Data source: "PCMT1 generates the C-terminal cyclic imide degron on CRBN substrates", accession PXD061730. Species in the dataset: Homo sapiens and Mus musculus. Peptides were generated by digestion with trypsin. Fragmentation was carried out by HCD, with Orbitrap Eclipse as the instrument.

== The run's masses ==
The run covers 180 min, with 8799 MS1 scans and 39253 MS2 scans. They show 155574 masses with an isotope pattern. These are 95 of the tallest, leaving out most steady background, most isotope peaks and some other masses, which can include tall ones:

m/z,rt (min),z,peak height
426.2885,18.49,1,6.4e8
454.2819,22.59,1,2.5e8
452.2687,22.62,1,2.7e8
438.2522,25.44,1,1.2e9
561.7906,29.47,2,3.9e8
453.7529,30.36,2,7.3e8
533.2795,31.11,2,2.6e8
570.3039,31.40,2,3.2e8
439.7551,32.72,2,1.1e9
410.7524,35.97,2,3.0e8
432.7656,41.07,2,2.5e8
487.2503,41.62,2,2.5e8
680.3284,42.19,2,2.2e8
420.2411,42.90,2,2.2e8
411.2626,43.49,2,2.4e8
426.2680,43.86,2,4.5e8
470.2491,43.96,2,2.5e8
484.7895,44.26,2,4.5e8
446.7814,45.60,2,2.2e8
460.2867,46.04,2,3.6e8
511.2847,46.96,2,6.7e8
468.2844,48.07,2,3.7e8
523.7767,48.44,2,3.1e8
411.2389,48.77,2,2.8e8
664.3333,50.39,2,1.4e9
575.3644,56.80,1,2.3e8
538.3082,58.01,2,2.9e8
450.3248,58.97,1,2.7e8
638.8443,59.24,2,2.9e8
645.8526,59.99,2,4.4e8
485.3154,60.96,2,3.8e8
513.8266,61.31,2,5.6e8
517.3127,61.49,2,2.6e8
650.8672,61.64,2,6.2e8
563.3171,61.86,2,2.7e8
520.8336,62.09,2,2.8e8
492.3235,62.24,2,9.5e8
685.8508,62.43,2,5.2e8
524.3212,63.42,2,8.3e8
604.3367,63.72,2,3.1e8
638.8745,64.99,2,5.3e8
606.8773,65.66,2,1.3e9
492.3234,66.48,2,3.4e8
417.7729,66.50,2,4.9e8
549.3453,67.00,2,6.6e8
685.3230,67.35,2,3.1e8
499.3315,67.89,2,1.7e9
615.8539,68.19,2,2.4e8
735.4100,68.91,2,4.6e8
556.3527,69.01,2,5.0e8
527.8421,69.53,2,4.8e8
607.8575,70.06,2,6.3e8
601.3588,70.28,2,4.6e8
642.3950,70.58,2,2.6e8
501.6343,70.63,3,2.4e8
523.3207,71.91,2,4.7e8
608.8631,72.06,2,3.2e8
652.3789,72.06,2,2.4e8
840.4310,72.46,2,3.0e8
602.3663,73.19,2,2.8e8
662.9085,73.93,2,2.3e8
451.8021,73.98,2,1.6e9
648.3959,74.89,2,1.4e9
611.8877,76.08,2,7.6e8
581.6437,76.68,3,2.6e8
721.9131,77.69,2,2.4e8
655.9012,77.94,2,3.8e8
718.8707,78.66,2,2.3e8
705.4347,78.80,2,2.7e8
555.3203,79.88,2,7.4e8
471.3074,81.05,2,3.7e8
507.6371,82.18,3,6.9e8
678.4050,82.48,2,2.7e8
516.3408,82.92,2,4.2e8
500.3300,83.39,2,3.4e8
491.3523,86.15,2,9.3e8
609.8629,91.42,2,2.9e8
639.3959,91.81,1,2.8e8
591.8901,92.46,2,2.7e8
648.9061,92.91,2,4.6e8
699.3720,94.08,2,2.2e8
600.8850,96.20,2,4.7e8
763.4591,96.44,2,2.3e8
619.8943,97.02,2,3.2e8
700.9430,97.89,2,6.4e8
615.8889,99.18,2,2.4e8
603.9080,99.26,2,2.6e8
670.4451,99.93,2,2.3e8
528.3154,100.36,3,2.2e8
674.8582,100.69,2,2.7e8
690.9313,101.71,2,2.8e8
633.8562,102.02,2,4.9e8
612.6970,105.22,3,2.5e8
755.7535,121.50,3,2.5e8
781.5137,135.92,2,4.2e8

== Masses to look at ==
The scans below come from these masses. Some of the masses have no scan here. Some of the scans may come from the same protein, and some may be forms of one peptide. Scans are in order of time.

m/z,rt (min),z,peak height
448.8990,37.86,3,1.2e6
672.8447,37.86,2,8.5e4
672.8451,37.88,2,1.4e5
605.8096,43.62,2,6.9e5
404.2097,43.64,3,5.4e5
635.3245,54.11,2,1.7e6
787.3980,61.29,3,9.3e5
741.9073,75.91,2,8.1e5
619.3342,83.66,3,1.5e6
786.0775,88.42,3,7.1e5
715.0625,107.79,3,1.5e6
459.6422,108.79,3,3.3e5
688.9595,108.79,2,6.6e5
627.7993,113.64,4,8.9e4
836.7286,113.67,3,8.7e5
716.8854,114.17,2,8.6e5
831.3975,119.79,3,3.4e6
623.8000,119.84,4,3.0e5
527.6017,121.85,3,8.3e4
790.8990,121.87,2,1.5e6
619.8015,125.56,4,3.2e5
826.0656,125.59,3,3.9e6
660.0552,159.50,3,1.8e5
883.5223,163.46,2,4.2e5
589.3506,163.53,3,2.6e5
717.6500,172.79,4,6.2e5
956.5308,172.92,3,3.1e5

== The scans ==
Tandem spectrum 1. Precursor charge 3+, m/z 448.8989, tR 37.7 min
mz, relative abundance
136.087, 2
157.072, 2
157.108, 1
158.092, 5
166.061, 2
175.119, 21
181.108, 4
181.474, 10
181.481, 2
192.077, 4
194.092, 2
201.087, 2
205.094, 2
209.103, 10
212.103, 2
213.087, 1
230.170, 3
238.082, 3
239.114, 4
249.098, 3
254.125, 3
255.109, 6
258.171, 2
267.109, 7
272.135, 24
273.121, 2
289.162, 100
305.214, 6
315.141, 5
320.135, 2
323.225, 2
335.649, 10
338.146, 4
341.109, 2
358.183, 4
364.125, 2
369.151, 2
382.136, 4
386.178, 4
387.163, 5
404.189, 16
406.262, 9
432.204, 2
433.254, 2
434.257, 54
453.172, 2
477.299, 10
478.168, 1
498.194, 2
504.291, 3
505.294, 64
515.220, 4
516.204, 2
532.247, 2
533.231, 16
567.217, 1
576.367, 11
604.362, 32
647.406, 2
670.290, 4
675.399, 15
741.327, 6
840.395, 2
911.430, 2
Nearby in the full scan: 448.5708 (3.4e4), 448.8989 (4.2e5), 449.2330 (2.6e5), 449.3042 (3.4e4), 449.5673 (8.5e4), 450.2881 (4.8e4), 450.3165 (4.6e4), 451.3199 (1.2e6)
Fragment ions: 175.119: y1 +R, 289.162: y2 +N, 404.189: y3 +N(+0.98), 533.231: y4 +E, 670.290: y5 +H, 335.649: y5^2+, 741.327: y6 +A, 840.395: y7 +V, 911.430: y8 +A, 434.257: b1 +(+304.21)-E, 505.294: b2 +A, 604.362: b3 +V, 675.399: b4 +A, 157.108: y1-H2O, 158.092: y1-NH3, 272.135: y2-NH3, 386.178: y3-H2O, 387.163: y3-NH3, 515.220: y4-H2O, 516.204: y4-NH3, 406.262: a1, 477.299: a2, 576.367: a3, 647.406: a4, 181.108: internal AH-CO, 209.103: internal AH, 239.114: internal HE-CO, 249.098: internal HE-H2O, 267.109: internal HE, 320.135: internal AHE-H2O, 338.146: internal AHE, 364.125: internal HEN(+0.98)-H2O, 382.136: internal HEN(+0.98), 453.172: internal AHEN(+0.98), 305.214: whole tag
Candidate sequences:
* (+304.21)-EAVAHEN(+0.98)NR 0.98

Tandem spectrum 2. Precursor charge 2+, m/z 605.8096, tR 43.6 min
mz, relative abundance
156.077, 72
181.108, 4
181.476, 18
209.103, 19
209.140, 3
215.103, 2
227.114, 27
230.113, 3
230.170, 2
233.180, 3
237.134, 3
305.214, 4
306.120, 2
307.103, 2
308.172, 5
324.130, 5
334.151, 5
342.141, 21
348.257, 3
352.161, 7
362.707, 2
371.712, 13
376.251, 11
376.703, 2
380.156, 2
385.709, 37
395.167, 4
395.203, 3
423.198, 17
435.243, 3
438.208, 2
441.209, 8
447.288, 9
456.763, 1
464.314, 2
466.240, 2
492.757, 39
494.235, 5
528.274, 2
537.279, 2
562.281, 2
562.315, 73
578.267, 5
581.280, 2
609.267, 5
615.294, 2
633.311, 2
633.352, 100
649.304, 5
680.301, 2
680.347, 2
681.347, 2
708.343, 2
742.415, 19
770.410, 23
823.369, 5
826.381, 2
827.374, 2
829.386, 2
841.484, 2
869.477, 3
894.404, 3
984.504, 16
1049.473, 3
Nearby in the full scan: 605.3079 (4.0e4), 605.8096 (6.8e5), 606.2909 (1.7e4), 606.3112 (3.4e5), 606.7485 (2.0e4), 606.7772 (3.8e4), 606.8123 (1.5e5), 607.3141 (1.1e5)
Fragment ions: 156.077: y1 +H, 227.114: y2 +A, 342.141: y3 +D, 441.209: y4 +V, 578.267: y5 +H, 649.304: y6 +A, 376.251: b1 +(+304.21)-A, 447.288: b2 +A, 562.315: b3 +D, 633.352: b4 +A, 770.410: b5 +H, 385.709: b5^2+, 869.477: b6 +V, 435.243: b6^2+, 984.504: b7 +D, 492.757: b7^2+, 528.274: b8^2+ +A, 209.103: y2-H2O, 324.130: y3-H2O, 423.198: y4-H2O, 376.703: b5-H2O^2+, 348.257: a1, 742.415: a5, 841.484: a6, 209.140: internal HV-CO, 215.103: internal VD, 237.134: internal HV, 308.172: internal AHV, 352.161: internal HVD, 395.167: internal ADAH, 305.214: whole tag
Candidate sequences:
* (+304.21)-AADAHVDAH 0.99

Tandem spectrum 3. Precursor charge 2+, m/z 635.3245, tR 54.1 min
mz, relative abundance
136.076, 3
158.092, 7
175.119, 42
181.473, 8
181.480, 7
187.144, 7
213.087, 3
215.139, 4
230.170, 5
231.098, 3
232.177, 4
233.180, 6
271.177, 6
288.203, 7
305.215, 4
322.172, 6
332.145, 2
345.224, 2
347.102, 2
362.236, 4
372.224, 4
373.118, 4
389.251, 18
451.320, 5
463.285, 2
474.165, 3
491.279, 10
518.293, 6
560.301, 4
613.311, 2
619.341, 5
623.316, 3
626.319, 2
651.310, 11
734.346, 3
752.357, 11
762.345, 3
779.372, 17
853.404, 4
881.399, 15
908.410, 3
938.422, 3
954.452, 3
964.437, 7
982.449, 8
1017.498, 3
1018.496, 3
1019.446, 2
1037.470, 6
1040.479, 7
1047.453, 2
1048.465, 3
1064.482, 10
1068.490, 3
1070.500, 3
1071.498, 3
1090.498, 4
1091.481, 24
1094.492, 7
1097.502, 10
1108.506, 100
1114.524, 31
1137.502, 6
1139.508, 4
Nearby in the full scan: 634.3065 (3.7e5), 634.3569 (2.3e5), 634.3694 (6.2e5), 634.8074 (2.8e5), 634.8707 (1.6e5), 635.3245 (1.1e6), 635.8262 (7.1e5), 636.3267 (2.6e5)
Fragment ions: 175.119: y1 +R, 288.203: y2 +L, 389.251: y3 +T, 518.293: y4 +E, 619.341: y5 +T, 779.372: y6 +C(+57.02), 908.410: y7 +E, 362.236: b1 +(+304.21)-G, 491.279: b2 +E, 651.310: b3 +C(+57.02), 752.357: b4 +T, 881.399: b5 +E, 982.449: b6 +T, 158.092: y1-NH3, 271.177: y2-NH3, 372.224: y3-NH3, 762.345: y6-NH3, 734.346: b4-H2O, 964.437: b6-H2O, 463.285: a2, 623.316: a3, 853.404: a5, 954.452: a6, 626.319: p-H2O^2+, 332.145: internal TET, 305.215: whole tag
Candidate sequences:
* (+304.21)-GEC(+57.02)TETLR 0.99

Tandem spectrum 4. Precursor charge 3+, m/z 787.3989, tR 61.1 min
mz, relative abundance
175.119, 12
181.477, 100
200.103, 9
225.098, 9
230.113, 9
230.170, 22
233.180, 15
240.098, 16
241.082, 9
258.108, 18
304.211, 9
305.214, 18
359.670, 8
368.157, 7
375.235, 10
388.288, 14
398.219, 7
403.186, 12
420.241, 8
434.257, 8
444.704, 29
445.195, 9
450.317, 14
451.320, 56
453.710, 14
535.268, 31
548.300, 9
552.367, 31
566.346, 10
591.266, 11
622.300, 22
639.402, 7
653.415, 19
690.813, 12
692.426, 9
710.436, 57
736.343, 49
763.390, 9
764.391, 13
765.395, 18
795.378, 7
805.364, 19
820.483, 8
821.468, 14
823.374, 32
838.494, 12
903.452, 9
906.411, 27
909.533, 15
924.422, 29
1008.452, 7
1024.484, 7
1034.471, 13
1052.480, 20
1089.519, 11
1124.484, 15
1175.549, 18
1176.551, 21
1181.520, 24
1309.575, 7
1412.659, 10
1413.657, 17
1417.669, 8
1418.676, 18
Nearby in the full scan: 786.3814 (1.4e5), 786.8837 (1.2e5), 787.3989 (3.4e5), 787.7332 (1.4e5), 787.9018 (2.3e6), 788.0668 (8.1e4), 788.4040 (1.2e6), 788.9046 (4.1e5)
Fragment ions: 451.320: y1 +K(+304.21), 552.367: y2 +T, 653.415: y3 +T, 710.436: y4 +G, 838.494: y5 +Q, 909.533: y6 +A, 420.241: b1 +(+304.21)-D, 535.268: b2 +D, 622.300: b3 +S, 736.343: b4 +N, 823.374: b5 +S, 924.422: b6 +T, 1052.480: b7 +Q, 1181.520: b8 +E, 1309.575: b9 +Q, 692.426: y4-H2O, 820.483: y5-H2O, 821.468: y5-NH3, 805.364: b5-H2O, 906.411: b6-H2O, 1034.471: b7-H2O, 795.378: a5, 1024.484: a7, 200.103: internal QA, 230.113: internal TQ, 240.098: internal QE-H2O, 258.108: internal QE, 305.214: whole tag
Candidate sequences:
* (+304.21)-DDSNSTQEQAAAQGTTK(+304.21) 0.99

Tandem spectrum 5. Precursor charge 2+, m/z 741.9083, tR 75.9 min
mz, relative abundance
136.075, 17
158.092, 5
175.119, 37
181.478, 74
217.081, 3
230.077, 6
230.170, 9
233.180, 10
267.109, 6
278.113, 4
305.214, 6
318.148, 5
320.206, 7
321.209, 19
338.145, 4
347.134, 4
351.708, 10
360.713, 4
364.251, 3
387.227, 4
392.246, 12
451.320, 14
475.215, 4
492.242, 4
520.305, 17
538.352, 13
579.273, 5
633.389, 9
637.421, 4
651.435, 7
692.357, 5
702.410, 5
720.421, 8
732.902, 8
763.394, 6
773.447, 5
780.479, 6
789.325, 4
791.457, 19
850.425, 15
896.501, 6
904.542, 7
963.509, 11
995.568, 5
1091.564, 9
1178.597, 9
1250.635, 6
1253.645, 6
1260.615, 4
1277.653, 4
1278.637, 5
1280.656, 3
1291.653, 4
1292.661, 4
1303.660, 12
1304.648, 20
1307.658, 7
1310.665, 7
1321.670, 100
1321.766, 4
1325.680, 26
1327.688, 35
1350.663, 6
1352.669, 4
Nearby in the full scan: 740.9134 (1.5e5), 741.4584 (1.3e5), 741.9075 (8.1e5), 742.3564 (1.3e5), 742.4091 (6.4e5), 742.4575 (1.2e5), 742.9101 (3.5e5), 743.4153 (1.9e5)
Fragment ions: 175.119: y1 +R, 492.242: y4 +STE, 579.273: y5 +S, 692.357: y6 +L, 763.394: y7 +A, 850.425: y8 +S, 963.509: y9 +I, 1091.564: y10 +Q, 392.246: b1 +(+304.21)-S, 520.305: b2 +Q, 633.389: b3 +I, 720.421: b4 +S, 791.457: b5 +A, 904.542: b6 +L, 158.092: y1-NH3, 475.215: y4-NH3, 702.410: b4-H2O, 773.447: b5-H2O, 364.251: a1, 732.902: p-H2O^2+, 305.214: whole tag
Candidate sequences:
* (+304.21)-SQISALSSTER 0.99

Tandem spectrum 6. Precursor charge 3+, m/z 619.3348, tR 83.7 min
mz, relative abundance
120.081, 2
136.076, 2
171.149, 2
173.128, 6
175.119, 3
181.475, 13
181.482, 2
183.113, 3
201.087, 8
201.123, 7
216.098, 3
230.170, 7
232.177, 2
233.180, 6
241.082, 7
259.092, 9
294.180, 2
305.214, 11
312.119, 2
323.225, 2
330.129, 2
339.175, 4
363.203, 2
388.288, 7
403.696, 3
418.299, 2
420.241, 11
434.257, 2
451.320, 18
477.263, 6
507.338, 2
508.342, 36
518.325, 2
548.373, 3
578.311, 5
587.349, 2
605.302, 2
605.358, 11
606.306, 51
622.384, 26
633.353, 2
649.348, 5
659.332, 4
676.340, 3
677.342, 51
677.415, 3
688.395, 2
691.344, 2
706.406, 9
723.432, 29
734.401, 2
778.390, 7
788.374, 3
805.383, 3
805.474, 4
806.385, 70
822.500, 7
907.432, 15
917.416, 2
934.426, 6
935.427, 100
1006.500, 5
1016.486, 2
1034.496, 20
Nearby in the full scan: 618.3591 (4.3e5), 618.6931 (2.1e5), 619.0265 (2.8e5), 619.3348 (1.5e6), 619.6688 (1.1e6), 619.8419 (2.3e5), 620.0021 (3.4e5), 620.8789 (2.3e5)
Fragment ions: 451.320: y1 +K(+304.21), 508.342: y2 +G, 622.384: y3 +N, 723.432: y4 +T, 822.500: y5 +V, 420.241: b1 +(+304.21)-D, 477.263: b2 +G, 606.306: b3 +E, 677.342: b4 +A, 806.385: b5 +E, 935.427: b6 +E, 1034.496: b7 +V, 605.358: y3-NH3, 706.406: y4-NH3, 805.474: y5-NH3, 659.332: b4-H2O, 788.374: b5-H2O, 917.416: b6-H2O, 1016.486: b7-H2O, 578.311: a3, 649.348: a4, 778.390: a5, 907.432: a6, 1006.500: a7, 173.128: internal VT-CO, 183.113: internal VT-H2O, 201.087: internal EA, 201.123: internal VT, 216.098: internal TN, 241.082: internal EE-H2O, 259.092: internal EE, 312.119: internal EAE-H2O, 330.129: internal EAE, 305.214: whole tag
Candidate sequences:
* (+304.21)-DGEAEEVVTNGK(+304.21) 0.99

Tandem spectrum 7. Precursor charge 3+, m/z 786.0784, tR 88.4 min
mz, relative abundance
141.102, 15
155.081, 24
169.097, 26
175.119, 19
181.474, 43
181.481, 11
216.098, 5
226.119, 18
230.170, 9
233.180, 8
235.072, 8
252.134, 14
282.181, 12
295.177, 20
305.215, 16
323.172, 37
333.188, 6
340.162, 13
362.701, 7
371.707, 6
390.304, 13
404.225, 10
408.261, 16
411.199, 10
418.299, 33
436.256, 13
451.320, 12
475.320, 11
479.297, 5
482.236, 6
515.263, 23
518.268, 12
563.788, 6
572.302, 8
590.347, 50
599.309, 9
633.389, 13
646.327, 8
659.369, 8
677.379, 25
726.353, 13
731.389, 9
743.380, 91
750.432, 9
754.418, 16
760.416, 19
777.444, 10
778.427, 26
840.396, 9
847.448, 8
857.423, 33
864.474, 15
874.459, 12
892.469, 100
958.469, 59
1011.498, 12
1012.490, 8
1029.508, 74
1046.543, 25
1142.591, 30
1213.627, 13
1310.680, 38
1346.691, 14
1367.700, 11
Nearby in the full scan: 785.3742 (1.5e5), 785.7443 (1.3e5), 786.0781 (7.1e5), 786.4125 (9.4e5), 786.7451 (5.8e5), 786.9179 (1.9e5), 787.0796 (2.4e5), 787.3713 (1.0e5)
Fragment ions: 175.119: y1 +R, 333.188: y3 +AS, 404.225: y4 +A, 518.268: y5 +N, 646.327: y6 +Q, 743.380: y7 +P, 857.423: y8 +N, 958.469: y9 +T, 1029.508: y10 +A, 515.263: y10^2+, 1142.591: y11 +L, 1213.627: y12 +A, 1310.680: y13 +P, 1367.700: y14 +G, 418.299: b1 +(+304.21)-I, 475.320: b2 +G, 590.347: b3 +N(+0.98), 677.379: b4 +S, 778.427: b5 +T, 892.469: b6 +N, 1046.543: b8 +PG, 726.353: y7-NH3, 840.396: y8-NH3, 1011.498: y10-H2O, 1012.490: y10-NH3, 659.369: b4-H2O, 760.416: b5-H2O, 874.459: b6-H2O, 390.304: a1, 750.432: a5, 864.474: a6, 141.102: internal PA-CO, 155.081: internal PG, 169.097: internal PA, 216.098: internal TN, 226.119: internal PQ, 252.134: internal PGP, 282.181: internal PAL, 323.172: internal PGPA, 340.162: internal NPQ, 411.199: internal PQNA, 436.256: internal PGPAL, 482.236: internal PQNAA, 305.215: whole tag
Candidate sequences:
* (+304.21)-IGN(+0.98)STNPGPALATNPQNAASR 0.99

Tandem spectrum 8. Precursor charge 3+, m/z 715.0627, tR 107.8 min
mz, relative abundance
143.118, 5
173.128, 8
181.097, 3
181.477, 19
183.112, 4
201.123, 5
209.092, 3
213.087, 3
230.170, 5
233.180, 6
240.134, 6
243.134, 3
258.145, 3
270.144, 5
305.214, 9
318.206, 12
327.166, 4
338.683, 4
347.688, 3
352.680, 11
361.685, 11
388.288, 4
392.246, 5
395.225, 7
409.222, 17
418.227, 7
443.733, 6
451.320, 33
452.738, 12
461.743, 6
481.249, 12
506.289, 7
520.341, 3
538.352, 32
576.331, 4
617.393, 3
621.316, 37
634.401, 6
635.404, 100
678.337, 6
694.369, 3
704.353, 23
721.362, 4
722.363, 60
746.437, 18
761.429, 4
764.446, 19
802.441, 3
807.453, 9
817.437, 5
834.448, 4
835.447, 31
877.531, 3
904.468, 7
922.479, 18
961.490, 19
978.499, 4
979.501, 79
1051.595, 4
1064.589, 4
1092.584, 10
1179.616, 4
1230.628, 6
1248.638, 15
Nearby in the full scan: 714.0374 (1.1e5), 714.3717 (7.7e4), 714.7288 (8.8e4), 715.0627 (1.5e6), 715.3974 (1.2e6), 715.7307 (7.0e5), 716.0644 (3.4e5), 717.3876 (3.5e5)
Fragment ions: 451.320: y1 +K(+304.21), 538.352: y2 +S, 635.404: y3 +P, 318.206: y3^2+, 764.446: y4 +E, 877.531: y5 +I, 1051.595: y7 +SS, 392.246: b1 +(+304.21)-S, 506.289: b2 +N, 621.316: b3 +D, 722.363: b4 +T, 835.447: b5 +L, 922.479: b6 +S, 979.501: b7 +G, 1092.584: b8 +I, 1179.616: b9 +S, 520.341: y2-H2O, 617.393: y3-H2O, 746.437: y4-H2O, 704.353: b4-H2O, 817.437: b5-H2O, 904.468: b6-H2O, 961.490: b7-H2O, 1248.638: b10-H2O, 694.369: a4, 807.453: a5, 1064.589: a8, 173.128: internal LS-CO, 183.112: internal LS-H2O, 201.123: internal LS, 240.134: internal LSG-H2O, 243.134: internal IE, 258.145: internal LSG, 305.214: whole tag
Candidate sequences:
* (+304.21)-SNDTLSGISSIEPSK(+304.21) 0.99

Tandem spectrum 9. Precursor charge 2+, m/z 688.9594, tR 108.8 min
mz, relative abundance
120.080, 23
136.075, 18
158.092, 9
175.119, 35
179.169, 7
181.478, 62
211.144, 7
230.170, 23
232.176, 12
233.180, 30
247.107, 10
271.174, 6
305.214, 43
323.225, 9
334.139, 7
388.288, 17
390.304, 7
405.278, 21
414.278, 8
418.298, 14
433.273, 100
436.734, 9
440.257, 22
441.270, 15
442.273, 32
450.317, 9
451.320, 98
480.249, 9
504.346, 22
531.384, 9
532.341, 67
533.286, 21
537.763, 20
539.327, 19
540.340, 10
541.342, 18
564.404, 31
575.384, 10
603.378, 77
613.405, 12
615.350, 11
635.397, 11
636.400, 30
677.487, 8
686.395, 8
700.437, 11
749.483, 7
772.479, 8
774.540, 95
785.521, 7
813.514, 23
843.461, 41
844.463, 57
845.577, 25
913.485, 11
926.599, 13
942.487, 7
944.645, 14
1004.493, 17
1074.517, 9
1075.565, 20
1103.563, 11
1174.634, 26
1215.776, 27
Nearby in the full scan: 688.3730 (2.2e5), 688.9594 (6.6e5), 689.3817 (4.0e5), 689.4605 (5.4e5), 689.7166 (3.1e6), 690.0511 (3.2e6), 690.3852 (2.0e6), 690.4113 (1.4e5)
Fragment ions: 451.320: y1 +K(+304.21), 564.404: y2 +L, 677.487: y3 +L, 774.540: y4 +P, 845.577: y5 +A, 944.645: y6 +V, 433.273: b1 +(+304.21)-Q, 532.341: b2 +V, 603.378: b3 +A, 700.437: b4 +P, 813.514: b5 +L, 926.599: b6 +L, 405.278: a1, 504.346: a2, 575.384: a3, 785.521: a5, 211.144: internal PL, 305.214: whole tag
Candidate sequences:
* (+304.21)-QVAPLLK(+304.21) 0.99

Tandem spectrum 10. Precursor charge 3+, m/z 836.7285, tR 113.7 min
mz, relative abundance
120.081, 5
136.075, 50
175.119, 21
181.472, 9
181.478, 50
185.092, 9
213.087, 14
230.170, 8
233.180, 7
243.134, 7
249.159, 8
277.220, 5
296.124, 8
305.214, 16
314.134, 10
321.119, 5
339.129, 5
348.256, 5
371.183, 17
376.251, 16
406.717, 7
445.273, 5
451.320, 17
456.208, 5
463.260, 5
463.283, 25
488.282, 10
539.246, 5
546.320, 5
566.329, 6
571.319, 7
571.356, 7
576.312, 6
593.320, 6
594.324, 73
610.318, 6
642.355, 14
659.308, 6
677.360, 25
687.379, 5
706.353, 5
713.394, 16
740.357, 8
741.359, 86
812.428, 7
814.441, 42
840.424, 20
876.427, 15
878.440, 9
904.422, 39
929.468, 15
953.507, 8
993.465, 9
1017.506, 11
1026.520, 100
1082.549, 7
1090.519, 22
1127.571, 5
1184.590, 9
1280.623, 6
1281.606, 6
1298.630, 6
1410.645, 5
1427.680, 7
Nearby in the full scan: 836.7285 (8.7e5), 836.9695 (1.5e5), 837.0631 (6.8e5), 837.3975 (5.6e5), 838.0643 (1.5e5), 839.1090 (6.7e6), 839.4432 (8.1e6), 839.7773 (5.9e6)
Fragment ions: 175.119: y1 +R, 488.282: y4 +ALE, 706.353: y6 +AM(+15.99), 878.440: y8 +TA, 993.465: y9 +D, 1090.519: y10 +P, 376.251: b1 +(+304.21)-A, 463.283: b2 +S, 594.324: b3 +M, 741.359: b4 +M(+15.99), 904.422: b5 +Y, 1017.506: b6 +L, 571.319: y5-CH4SO, 642.355: y6-CH4SO, 713.394: y7-CH4SO, 814.441: y8-CH4SO, 929.468: y9-CH4SO, 1026.520: y10-CH4SO, 1127.571: y11-CH4SO, 1184.590: y12-CH4SO, 1298.630: y13-CH4SO, 1427.680: y14-CH4SO, 445.273: b2-H2O, 576.312: b3-H2O, 677.360: b4-CH4SO, 840.424: b5-CH4SO, 953.507: b6-CH4SO, 1082.549: b7-CH4SO, 348.256: a1, 566.329: a3, 876.427: a5, 185.092: internal PD-CO, 213.087: internal PD, 243.134: internal LE, 296.124: internal TPD-H2O, 314.134: internal TPD, 456.208: internal PDTAA, 136.075: imm Y, 305.214: whole tag
Candidate sequences:
* (+304.21)-ASMM(+15.99)YLENGTPDTAAM(+15.99)ALER 0.98

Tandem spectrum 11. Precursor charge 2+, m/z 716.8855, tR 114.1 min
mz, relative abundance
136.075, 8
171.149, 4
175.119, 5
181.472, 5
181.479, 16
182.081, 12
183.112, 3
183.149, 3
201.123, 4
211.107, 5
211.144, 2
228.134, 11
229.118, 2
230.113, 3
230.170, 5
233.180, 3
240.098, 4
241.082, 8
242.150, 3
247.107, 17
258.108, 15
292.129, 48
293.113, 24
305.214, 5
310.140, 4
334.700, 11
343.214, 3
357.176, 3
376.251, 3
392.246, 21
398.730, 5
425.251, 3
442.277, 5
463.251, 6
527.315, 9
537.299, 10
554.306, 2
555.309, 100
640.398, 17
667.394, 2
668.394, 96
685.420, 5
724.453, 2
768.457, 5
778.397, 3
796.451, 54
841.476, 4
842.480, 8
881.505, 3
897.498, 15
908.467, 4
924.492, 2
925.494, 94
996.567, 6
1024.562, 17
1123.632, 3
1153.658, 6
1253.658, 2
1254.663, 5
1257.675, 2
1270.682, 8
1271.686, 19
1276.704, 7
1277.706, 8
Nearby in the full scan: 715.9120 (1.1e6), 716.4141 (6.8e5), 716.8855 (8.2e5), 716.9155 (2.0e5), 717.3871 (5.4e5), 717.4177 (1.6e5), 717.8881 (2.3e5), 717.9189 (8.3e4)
Fragment ions: 182.081: y1 +Y, 310.140: y2 +Q, 392.246: b1 +(+304.21)-S, 555.309: b2 +Y, 668.394: b3 +I, 796.451: b4 +Q, 925.494: b5 +E, 1024.562: b6 +V, 1123.632: b7 +V, 292.129: y2-H2O, 293.113: y2-NH3, 537.299: b2-H2O, 908.467: b5-NH3, 527.315: a2, 640.398: a3, 768.457: a4, 897.498: a5, 996.567: a6, 201.123: internal EV-CO, 211.107: internal EV-H2O, 228.134: internal VQ, 229.118: internal EV, 230.113: internal QE-CO, 240.098: internal QE-H2O, 242.150: internal IQ, 258.108: internal QE, 357.176: internal QEV, 136.075: imm Y, 305.214: whole tag
Candidate sequences:
* (+304.21)-SYIQEVVQY 0.99

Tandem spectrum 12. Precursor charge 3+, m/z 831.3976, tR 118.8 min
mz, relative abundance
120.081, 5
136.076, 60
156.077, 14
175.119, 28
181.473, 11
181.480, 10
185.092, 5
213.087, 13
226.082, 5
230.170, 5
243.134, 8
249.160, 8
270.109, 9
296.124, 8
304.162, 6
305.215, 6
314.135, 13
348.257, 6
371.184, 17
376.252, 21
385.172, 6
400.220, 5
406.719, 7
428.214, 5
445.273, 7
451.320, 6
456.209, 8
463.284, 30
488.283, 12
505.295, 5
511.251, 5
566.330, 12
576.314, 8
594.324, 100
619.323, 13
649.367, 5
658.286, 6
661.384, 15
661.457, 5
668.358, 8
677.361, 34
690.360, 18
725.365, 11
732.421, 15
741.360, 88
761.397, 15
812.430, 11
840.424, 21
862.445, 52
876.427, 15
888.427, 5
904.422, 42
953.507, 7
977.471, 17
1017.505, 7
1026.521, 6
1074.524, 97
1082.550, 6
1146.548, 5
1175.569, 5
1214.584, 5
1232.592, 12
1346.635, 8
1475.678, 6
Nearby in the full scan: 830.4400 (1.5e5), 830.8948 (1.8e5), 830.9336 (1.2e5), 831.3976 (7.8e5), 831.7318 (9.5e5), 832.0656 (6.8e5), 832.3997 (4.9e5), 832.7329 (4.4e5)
Compared with scan 10, the neutral mass is about 15.99 Da lighter. The peaks in common include that scan's b1, b2, b3, b4, b5, b6, y1 and y4. Shifted by that mass: that scan's y6 to 690.360, y8 to 862.445, y9 to 977.471, y10 to 1074.524.
Fragment ions: 175.119: y1 +R, 304.162: y2 +E, 488.283: y4 +AL, 619.323: y5 +M, 690.360: y6 +A, 761.397: y7 +A, 862.445: y8 +T, 977.471: y9 +D, 1074.524: y10 +P, 1175.569: y11 +T, 1232.592: y12 +G, 1346.635: y13 +N, 1475.678: y14 +E, 376.252: b1 +(+304.21)-A, 463.284: b2 +S, 594.324: b3 +M, 741.360: b4 +M(+15.99), 904.422: b5 +Y, 1017.505: b6 +L, 1146.548: b7 +E, 400.220: y3-NH3, 1214.584: y12-H2O, 445.273: b2-H2O, 576.314: b3-H2O, 677.361: b4-CH4SO, 840.424: b5-CH4SO, 953.507: b6-CH4SO, 1082.550: b7-CH4SO, 348.257: a1, 566.330: a3, 876.427: a5, 185.092: internal PD-CO, 213.087: internal PD, 243.134: internal LE, 296.124: internal TPD-H2O, 314.135: internal TPD, 385.172: internal PDTA, 456.209: internal PDTAA, 136.076: imm Y, 305.215: whole tag
Candidate sequences:
* (+304.21)-ASMM(+15.99)YLENGTPDTAAMALER 0.99

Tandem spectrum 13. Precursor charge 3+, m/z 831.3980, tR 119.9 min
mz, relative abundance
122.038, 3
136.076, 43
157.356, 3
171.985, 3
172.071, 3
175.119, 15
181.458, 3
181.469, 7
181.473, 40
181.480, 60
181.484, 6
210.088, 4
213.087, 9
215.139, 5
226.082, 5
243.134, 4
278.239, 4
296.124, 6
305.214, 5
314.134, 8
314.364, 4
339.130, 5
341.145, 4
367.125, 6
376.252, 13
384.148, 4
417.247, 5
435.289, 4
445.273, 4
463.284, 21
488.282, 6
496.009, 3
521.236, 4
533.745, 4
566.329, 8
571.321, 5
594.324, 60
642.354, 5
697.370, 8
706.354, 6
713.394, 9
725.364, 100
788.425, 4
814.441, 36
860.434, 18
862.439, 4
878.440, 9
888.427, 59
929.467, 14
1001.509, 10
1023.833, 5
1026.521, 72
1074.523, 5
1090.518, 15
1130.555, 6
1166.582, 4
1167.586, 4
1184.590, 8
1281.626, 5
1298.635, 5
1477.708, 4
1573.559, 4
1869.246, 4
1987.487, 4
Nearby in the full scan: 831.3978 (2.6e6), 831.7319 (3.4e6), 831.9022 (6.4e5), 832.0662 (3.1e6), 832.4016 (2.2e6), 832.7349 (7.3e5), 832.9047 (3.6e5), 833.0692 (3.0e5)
Same precursor as scan 12. A modification may sit on another residue here, which would move the fragments between the two sites. The peaks in common include that scan's b1, b2, b3, y1 and y4.
Fragment ions: 175.119: y1 +R, 417.247: y3 +LE, 488.282: y4 +A, 706.354: y6 +AM(+15.99), 878.440: y8 +TA, 1090.518: y10 +PD, 376.252: b1 +(+304.21)-A, 463.284: b2 +S, 594.324: b3 +M, 725.364: b4 +M, 888.427: b5 +Y, 1001.509: b6 +L, 1130.555: b7 +E, 571.321: y5-CH4SO, 642.354: y6-CH4SO, 713.394: y7-CH4SO, 814.441: y8-CH4SO, 860.434: y8-H2O, 929.467: y9-CH4SO, 1026.521: y10-CH4SO, 1184.590: y12-CH4SO, 1298.635: y13-CH4SO, 445.273: b2-H2O, 435.289: a2, 566.329: a3, 697.370: a4, 172.071: internal NG, 213.087: internal PD, 215.139: internal LE-CO, 243.134: internal LE, 296.124: internal TPD-H2O, 314.134: internal TPD, 136.076: imm Y, 305.214: whole tag
Candidate sequences:
* (+304.21)-ASMMYLENGTPDTAAM(+15.99)ALER 0.99

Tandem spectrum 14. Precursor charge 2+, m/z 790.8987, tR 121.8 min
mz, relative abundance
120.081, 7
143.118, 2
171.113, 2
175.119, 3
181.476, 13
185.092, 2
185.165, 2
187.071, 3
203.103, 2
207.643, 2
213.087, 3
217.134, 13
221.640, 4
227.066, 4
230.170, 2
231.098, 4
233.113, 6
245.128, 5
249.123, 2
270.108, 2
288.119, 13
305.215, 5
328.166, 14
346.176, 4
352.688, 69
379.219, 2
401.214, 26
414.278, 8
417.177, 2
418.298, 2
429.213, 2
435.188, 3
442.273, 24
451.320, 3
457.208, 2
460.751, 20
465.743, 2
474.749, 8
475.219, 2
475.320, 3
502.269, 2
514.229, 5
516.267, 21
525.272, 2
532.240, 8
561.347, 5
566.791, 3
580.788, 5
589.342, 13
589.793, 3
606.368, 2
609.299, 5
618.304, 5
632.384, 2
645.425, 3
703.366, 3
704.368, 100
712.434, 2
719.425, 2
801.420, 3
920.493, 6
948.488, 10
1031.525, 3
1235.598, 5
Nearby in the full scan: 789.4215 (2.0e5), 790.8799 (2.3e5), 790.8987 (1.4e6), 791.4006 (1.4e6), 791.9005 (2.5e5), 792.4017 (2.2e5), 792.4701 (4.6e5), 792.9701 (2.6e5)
Fragment ions: 233.113: y2 +VD, 442.273: b1 +(+304.21)-H, 589.342: b2 +F, 704.368: b3 +D, 801.420: b4 +P, 948.488: b5 +F, 474.749: b5^2+, 525.272: b6^2+ +T, 589.793: b7^2+ +E, 1235.598: b8 +G, 618.304: b8^2+, 465.743: b5-H2O^2+, 1031.525: b6-H2O, 516.267: b6-H2O^2+, 580.788: b7-H2O^2+, 609.299: b8-H2O^2+, 414.278: a1, 561.347: a2, 920.493: a5, 143.118: internal GI-CO, 171.113: internal GI, 185.092: internal DP-CO, 187.071: internal EG, 203.103: internal TE-CO, 213.087: internal DP, 217.134: internal PF-CO, 231.098: internal TE, 245.128: internal PF, 249.123: internal FT, 270.108: internal TEG-H2O, 288.119: internal TEG, 328.166: internal PFT-H2O, 346.176: internal PFT, 435.188: internal FTEG, 475.219: internal PFTE, 532.240: internal PFTEG, 120.081: imm F, 305.215: whole tag
Candidate sequences:
* (+304.21)-HFDPFTEGIVD 0.99

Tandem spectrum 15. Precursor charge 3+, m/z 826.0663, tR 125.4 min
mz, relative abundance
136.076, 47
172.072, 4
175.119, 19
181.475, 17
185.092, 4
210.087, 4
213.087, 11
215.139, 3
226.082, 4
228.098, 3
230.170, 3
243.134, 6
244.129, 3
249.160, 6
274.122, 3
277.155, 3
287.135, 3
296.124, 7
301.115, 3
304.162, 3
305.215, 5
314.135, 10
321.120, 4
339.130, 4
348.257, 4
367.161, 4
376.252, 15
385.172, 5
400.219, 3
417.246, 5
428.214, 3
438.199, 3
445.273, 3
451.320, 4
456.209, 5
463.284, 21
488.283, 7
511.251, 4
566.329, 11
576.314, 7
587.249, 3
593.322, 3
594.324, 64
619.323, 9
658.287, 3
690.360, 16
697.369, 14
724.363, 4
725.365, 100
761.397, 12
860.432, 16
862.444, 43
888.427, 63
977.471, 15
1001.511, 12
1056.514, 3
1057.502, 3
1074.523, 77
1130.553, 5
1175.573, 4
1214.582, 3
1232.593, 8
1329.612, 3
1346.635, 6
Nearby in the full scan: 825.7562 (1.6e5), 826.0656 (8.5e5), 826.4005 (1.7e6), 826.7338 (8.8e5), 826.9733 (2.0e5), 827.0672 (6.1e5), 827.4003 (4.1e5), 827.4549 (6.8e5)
Against scan 12, this peptide measures about 15.99 Da lighter. The peaks in common include scan 12's y6, y7, y8, y9, y10, y11, y12 and y13. Moved by the same mass: scan 12's b4 to 725.365, b5 to 888.427, b6 to 1001.511, b7 to 1130.553.
Fragment ions: 175.119: y1 +R, 304.162: y2 +E, 417.246: y3 +L, 488.283: y4 +A, 619.323: y5 +M, 690.360: y6 +A, 761.397: y7 +A, 862.444: y8 +T, 977.471: y9 +D, 1074.523: y10 +P, 1175.573: y11 +T, 1232.593: y12 +G, 1346.635: y13 +N, 376.252: b1 +(+304.21)-A, 463.284: b2 +S, 594.324: b3 +M, 725.365: b4 +M, 888.427: b5 +Y, 1001.511: b6 +L, 1130.553: b7 +E, 287.135: y2-NH3, 400.219: y3-NH3, 1056.514: y10-H2O, 1057.502: y10-NH3, 1214.582: y12-H2O, 1329.612: y13-NH3, 445.273: b2-H2O, 576.314: b3-H2O, 348.257: a1, 566.329: a3, 697.369: a4, 860.432: a5, 172.072: internal NG, 185.092: internal PD-CO, 213.087: internal PD, 215.139: internal LE-CO, 243.134: internal LE, 244.129: internal TAA, 249.160: internal YL-CO, 274.122: internal AAM, 277.155: internal YL, 296.124: internal TPD-H2O, 301.115: internal ENG, 314.135: internal TPD, 385.172: internal PDTA, 456.209: internal PDTAA, 587.249: internal PDTAAM, 136.076: imm Y, 305.215: whole tag
Candidate sequences:
* (+304.21)-ASMMYLENGTPDTAAMALER 0.99

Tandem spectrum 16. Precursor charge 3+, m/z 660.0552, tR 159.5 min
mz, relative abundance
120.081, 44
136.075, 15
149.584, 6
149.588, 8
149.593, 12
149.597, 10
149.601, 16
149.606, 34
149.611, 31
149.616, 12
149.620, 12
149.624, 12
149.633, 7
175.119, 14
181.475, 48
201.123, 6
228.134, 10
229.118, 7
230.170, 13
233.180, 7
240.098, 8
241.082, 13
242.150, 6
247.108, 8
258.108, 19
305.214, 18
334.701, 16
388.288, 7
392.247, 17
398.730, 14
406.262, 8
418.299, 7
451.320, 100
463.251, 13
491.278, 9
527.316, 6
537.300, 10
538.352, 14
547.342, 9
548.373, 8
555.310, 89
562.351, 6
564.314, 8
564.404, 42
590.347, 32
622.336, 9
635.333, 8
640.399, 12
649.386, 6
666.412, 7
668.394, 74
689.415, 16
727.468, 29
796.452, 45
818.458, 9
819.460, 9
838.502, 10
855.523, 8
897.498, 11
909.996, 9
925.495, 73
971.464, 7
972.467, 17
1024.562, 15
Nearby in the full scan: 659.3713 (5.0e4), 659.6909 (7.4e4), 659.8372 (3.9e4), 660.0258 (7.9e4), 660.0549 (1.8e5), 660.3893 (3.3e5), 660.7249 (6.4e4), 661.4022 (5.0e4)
Against scan 11, the neutral mass is about 545.39 Da heavier. The peaks in common include that scan's b1, b2, b3, b4, b5 and b6. Moved by the same mass: scan 11's y1 to 727.468 (y3 here), y2 to 855.523 (y4 here).
Fragment ions: 451.320: y1 +K(+304.21), 564.404: y2 +I, 727.468: y3 +Y, 855.523: y4 +Q, 392.247: b1 +(+304.21)-S, 555.310: b2 +Y, 668.394: b3 +I, 796.452: b4 +Q, 925.495: b5 +E, 1024.562: b6 +V, 838.502: y4-NH3, 537.300: b2-H2O, 527.316: a2, 640.399: a3, 897.498: a5, 201.123: internal EV-CO, 228.134: internal VQ, 229.118: internal EV, 240.098: internal QE-H2O, 242.150: internal IQ, 258.108: internal QE, 136.075: imm Y, 305.214: whole tag
Candidate sequences:
* (+304.21)-SYIQEVVQYIK(+304.21) 0.99

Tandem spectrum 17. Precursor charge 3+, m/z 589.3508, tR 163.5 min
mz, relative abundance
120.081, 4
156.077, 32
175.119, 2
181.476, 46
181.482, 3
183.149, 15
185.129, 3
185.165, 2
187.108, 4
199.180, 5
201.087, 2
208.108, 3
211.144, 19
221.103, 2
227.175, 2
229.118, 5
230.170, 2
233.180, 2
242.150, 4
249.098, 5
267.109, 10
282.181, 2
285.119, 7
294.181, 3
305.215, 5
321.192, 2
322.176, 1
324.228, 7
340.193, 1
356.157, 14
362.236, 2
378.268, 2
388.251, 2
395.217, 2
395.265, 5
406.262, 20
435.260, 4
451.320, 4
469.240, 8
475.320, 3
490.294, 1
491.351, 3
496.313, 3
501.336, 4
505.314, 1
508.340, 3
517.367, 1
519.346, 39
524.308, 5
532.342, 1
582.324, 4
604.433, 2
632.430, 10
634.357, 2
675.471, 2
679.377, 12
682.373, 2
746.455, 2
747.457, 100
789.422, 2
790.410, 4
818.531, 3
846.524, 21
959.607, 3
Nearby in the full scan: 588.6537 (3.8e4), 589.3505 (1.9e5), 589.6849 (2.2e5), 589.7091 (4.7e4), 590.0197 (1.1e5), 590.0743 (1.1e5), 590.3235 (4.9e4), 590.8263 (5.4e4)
Fragment ions: 156.077: y1 +H, 285.119: y2 +E, 356.157: y3 +A, 469.240: y4 +I, 582.324: y5 +L, 679.377: y6 +P, 340.193: y6^2+, 406.262: b1 +(+304.21)-T, 519.346: b2 +L, 632.430: b3 +I, 747.457: b4 +D, 846.524: b5 +V, 959.607: b6 +L, 267.109: y2-H2O, 789.422: y7-H2O, 790.410: y7-NH3, 395.217: y7-H2O^2+, 501.336: b2-H2O, 378.268: a1, 491.351: a2, 604.433: a3, 818.531: a5, 183.149: internal PL-CO, 185.129: internal IA, 199.180: internal LI-CO, 201.087: internal AE, 211.144: internal PL, 227.175: internal LI, 229.118: internal ID, 242.150: internal LQ, 324.228: internal PLI, 395.265: internal PLIA, 524.308: internal PLIAE, 305.215: whole tag
Candidate sequences:
* (+304.21)-TLIDVLQPLIAEH 0.99

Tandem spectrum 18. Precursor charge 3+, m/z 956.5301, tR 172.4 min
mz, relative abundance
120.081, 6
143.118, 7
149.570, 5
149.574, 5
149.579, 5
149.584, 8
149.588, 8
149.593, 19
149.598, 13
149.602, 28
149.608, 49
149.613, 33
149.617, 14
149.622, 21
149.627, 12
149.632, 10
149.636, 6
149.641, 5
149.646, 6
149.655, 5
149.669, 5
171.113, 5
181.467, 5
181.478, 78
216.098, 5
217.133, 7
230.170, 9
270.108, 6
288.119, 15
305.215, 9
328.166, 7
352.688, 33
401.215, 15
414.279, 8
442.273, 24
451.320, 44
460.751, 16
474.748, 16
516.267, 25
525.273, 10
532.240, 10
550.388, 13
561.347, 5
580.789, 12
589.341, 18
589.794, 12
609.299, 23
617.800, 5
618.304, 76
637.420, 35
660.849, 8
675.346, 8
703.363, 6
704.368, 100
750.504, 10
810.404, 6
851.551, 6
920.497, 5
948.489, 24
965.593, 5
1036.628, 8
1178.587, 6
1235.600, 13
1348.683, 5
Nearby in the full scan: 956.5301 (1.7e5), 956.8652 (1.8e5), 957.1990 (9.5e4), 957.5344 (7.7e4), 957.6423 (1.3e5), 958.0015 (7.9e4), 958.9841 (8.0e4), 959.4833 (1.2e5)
Compared with scan 14, this peptide measures about 1286.79 Da heavier. Recurring here: scan 14's b2, b3, b5, b5^2+, b6^2+, b7^2+, b8 and b8^2+.
Fragment ions: 451.320: y1 +K(+304.21), 550.388: y2 +V, 637.420: y3 +S, 750.504: y4 +L, 851.551: y5 +T, 965.593: y6 +N, 1036.628: y7 +A, 442.273: b1 +(+304.21)-H, 589.341: b2 +F, 704.368: b3 +D, 352.688: b3^2+, 401.215: b4^2+ +P, 948.489: b5 +F, 474.748: b5^2+, 525.273: b6^2+ +T, 1178.587: b7 +E, 589.794: b7^2+, 1235.600: b8 +G, 618.304: b8^2+, 1348.683: b9 +I, 810.404: b12^2+ +VDG, 516.267: b6-H2O^2+, 580.789: b7-H2O^2+, 609.299: b8-H2O^2+, 414.279: a1, 561.347: a2, 920.497: a5, 143.118: internal GI-CO, 171.113: internal GI, 216.098: internal NT, 270.108: internal TEG-H2O, 288.119: internal TEG, 532.240: internal PFTEG, 120.081: imm F, 305.215: whole tag
Candidate sequences:
* (+304.21)-HFDPFTEGIVDGIVANTLSVK(+304.21) 0.99

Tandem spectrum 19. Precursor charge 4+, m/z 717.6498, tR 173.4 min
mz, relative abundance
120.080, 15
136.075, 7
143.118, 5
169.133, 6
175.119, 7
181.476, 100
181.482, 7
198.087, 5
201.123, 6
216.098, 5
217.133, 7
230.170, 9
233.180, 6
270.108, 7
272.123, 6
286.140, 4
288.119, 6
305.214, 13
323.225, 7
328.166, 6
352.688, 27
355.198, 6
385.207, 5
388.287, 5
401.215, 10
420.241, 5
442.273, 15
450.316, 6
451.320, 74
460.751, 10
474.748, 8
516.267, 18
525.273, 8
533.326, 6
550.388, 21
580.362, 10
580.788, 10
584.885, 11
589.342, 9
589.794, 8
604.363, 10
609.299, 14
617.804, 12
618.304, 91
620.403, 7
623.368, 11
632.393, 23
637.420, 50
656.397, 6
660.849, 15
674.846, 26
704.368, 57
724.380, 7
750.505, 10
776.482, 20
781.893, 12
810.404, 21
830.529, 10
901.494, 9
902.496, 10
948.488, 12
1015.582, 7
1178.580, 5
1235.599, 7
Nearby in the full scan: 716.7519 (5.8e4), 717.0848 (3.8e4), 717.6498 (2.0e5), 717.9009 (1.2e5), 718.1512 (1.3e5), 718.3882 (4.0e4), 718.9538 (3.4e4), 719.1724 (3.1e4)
Same neutral mass as scan 18, at another charge. Recurring here: scan 18's b7^2+, b8, b8^2+, b12^2+, y1, y2, y3 and y4.
Fragment ions: 451.320: y1 +K(+304.21), 550.388: y2 +V, 637.420: y3 +S, 750.505: y4 +L, 442.273: b1 +(+304.21)-H, 589.342: b2 +F, 704.368: b3 +D, 352.688: b3^2+, 401.215: b4^2+ +P, 948.488: b5 +F, 474.748: b5^2+, 525.273: b6^2+ +T, 1178.580: b7 +E, 589.794: b7^2+, 1235.599: b8 +G, 618.304: b8^2+, 674.846: b9^2+ +I, 724.380: b10^2+ +V, 781.893: b11^2+ +D, 810.404: b12^2+ +G, 516.267: b6-H2O^2+, 580.788: b7-H2O^2+, 609.299: b8-H2O^2+, 198.087: internal NT-H2O, 201.123: internal LS, 216.098: internal NT, 270.108: internal TEG-H2O, 272.123: internal VDG, 286.140: internal DGI, 288.119: internal TEG, 385.207: internal GIVD, 120.080: imm F, 305.214: whole tag
Candidate sequences:
* (+304.21)-HFDPFTEGIVDGIVANTLSVK(+304.21) 0.99

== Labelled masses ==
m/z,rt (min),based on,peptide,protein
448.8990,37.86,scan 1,(+304.21)-EAVAHEN(+0.98)NR,Napg
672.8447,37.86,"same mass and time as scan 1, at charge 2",(+304.21)-EAVAHEN(+0.98)NR,Napg
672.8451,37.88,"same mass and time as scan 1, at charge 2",(+304.21)-EAVAHEN(+0.98)NR,Napg
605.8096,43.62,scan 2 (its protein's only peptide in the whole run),(+304.21)-AADAHVDAH,Adk (rests on one peptide)
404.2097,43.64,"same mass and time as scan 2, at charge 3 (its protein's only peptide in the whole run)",(+304.21)-AADAHVDAH,Adk (rests on one peptide)
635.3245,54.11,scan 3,(+304.21)-GEC(+57.02)TETLR,Maco1
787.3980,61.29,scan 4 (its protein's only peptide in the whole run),(+304.21)-DDSNSTQEQAAAQGTTK(+304.21),Hirip3 (rests on one peptide)
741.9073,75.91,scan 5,(+304.21)-SQISALSSTER,Maco1
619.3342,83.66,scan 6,(+304.21)-DGEAEEVVTNGK(+304.21),Padi2
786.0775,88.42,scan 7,(+304.21)-IGN(+0.98)STNPGPALATNPQNAASR,Cacna1a
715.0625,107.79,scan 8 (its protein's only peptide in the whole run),(+304.21)-SNDTLSGISSIEPSK(+304.21),Miga2 (rests on one peptide)
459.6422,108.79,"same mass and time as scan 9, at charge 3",(+304.21)-QVAPLLK(+304.21),Cux1
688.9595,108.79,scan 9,(+304.21)-QVAPLLK(+304.21),Cux1
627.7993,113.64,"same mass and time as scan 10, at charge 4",(+304.21)-ASMM(+15.99)YLENGTPDTAAM(+15.99)ALER,Napg
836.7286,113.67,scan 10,(+304.21)-ASMM(+15.99)YLENGTPDTAAM(+15.99)ALER,Napg
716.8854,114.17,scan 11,(+304.21)-SYIQEVVQY,Plcb1
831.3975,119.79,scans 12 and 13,(+304.21)-ASMM(+15.99)YLENGTPDTAAMALER,Napg
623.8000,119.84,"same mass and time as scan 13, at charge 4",(+304.21)-ASMMYLENGTPDTAAM(+15.99)ALER,Napg
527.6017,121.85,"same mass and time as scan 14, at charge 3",(+304.21)-HFDPFTEGIVD,Plcb1
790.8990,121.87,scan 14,(+304.21)-HFDPFTEGIVD,Plcb1
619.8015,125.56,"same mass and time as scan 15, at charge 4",(+304.21)-ASMMYLENGTPDTAAMALER,Napg
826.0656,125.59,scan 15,(+304.21)-ASMMYLENGTPDTAAMALER,Napg
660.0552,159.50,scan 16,(+304.21)-SYIQEVVQYIK(+304.21),Plcb1
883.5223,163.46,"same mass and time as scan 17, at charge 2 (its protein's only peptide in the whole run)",(+304.21)-TLIDVLQPLIAEH,Wars1 (rests on one peptide)
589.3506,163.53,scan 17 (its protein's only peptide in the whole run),(+304.21)-TLIDVLQPLIAEH,Wars1 (rests on one peptide)
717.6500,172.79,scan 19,(+304.21)-HFDPFTEGIVDGIVANTLSVK(+304.21),Plcb1
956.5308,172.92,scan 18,(+304.21)-HFDPFTEGIVDGIVANTLSVK(+304.21),Plcb1

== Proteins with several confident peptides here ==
- Scans 1, 10, 12, 13 and 15: 2 peptides of Gamma-soluble NSF attachment protein (Napg, Q9CWZ7). These scans cover residues 61-69 and 101-120 of its 312 residues.
- Scans 3 and 5: 2 peptides of Macoilin (Maco1, Q7TQE6). These scans cover residues 409-419 and 500-507 of its 664 residues.
- Scans 11, 14, 16, 18 and 19: 4 peptides of 1-phosphatidylinositol 4,5-bisphosphate phosphodiesterase beta-1 (Plcb1, Q9Z1B3). These scans cover residues 661-681 and 1101-1111 of its 1216 residues.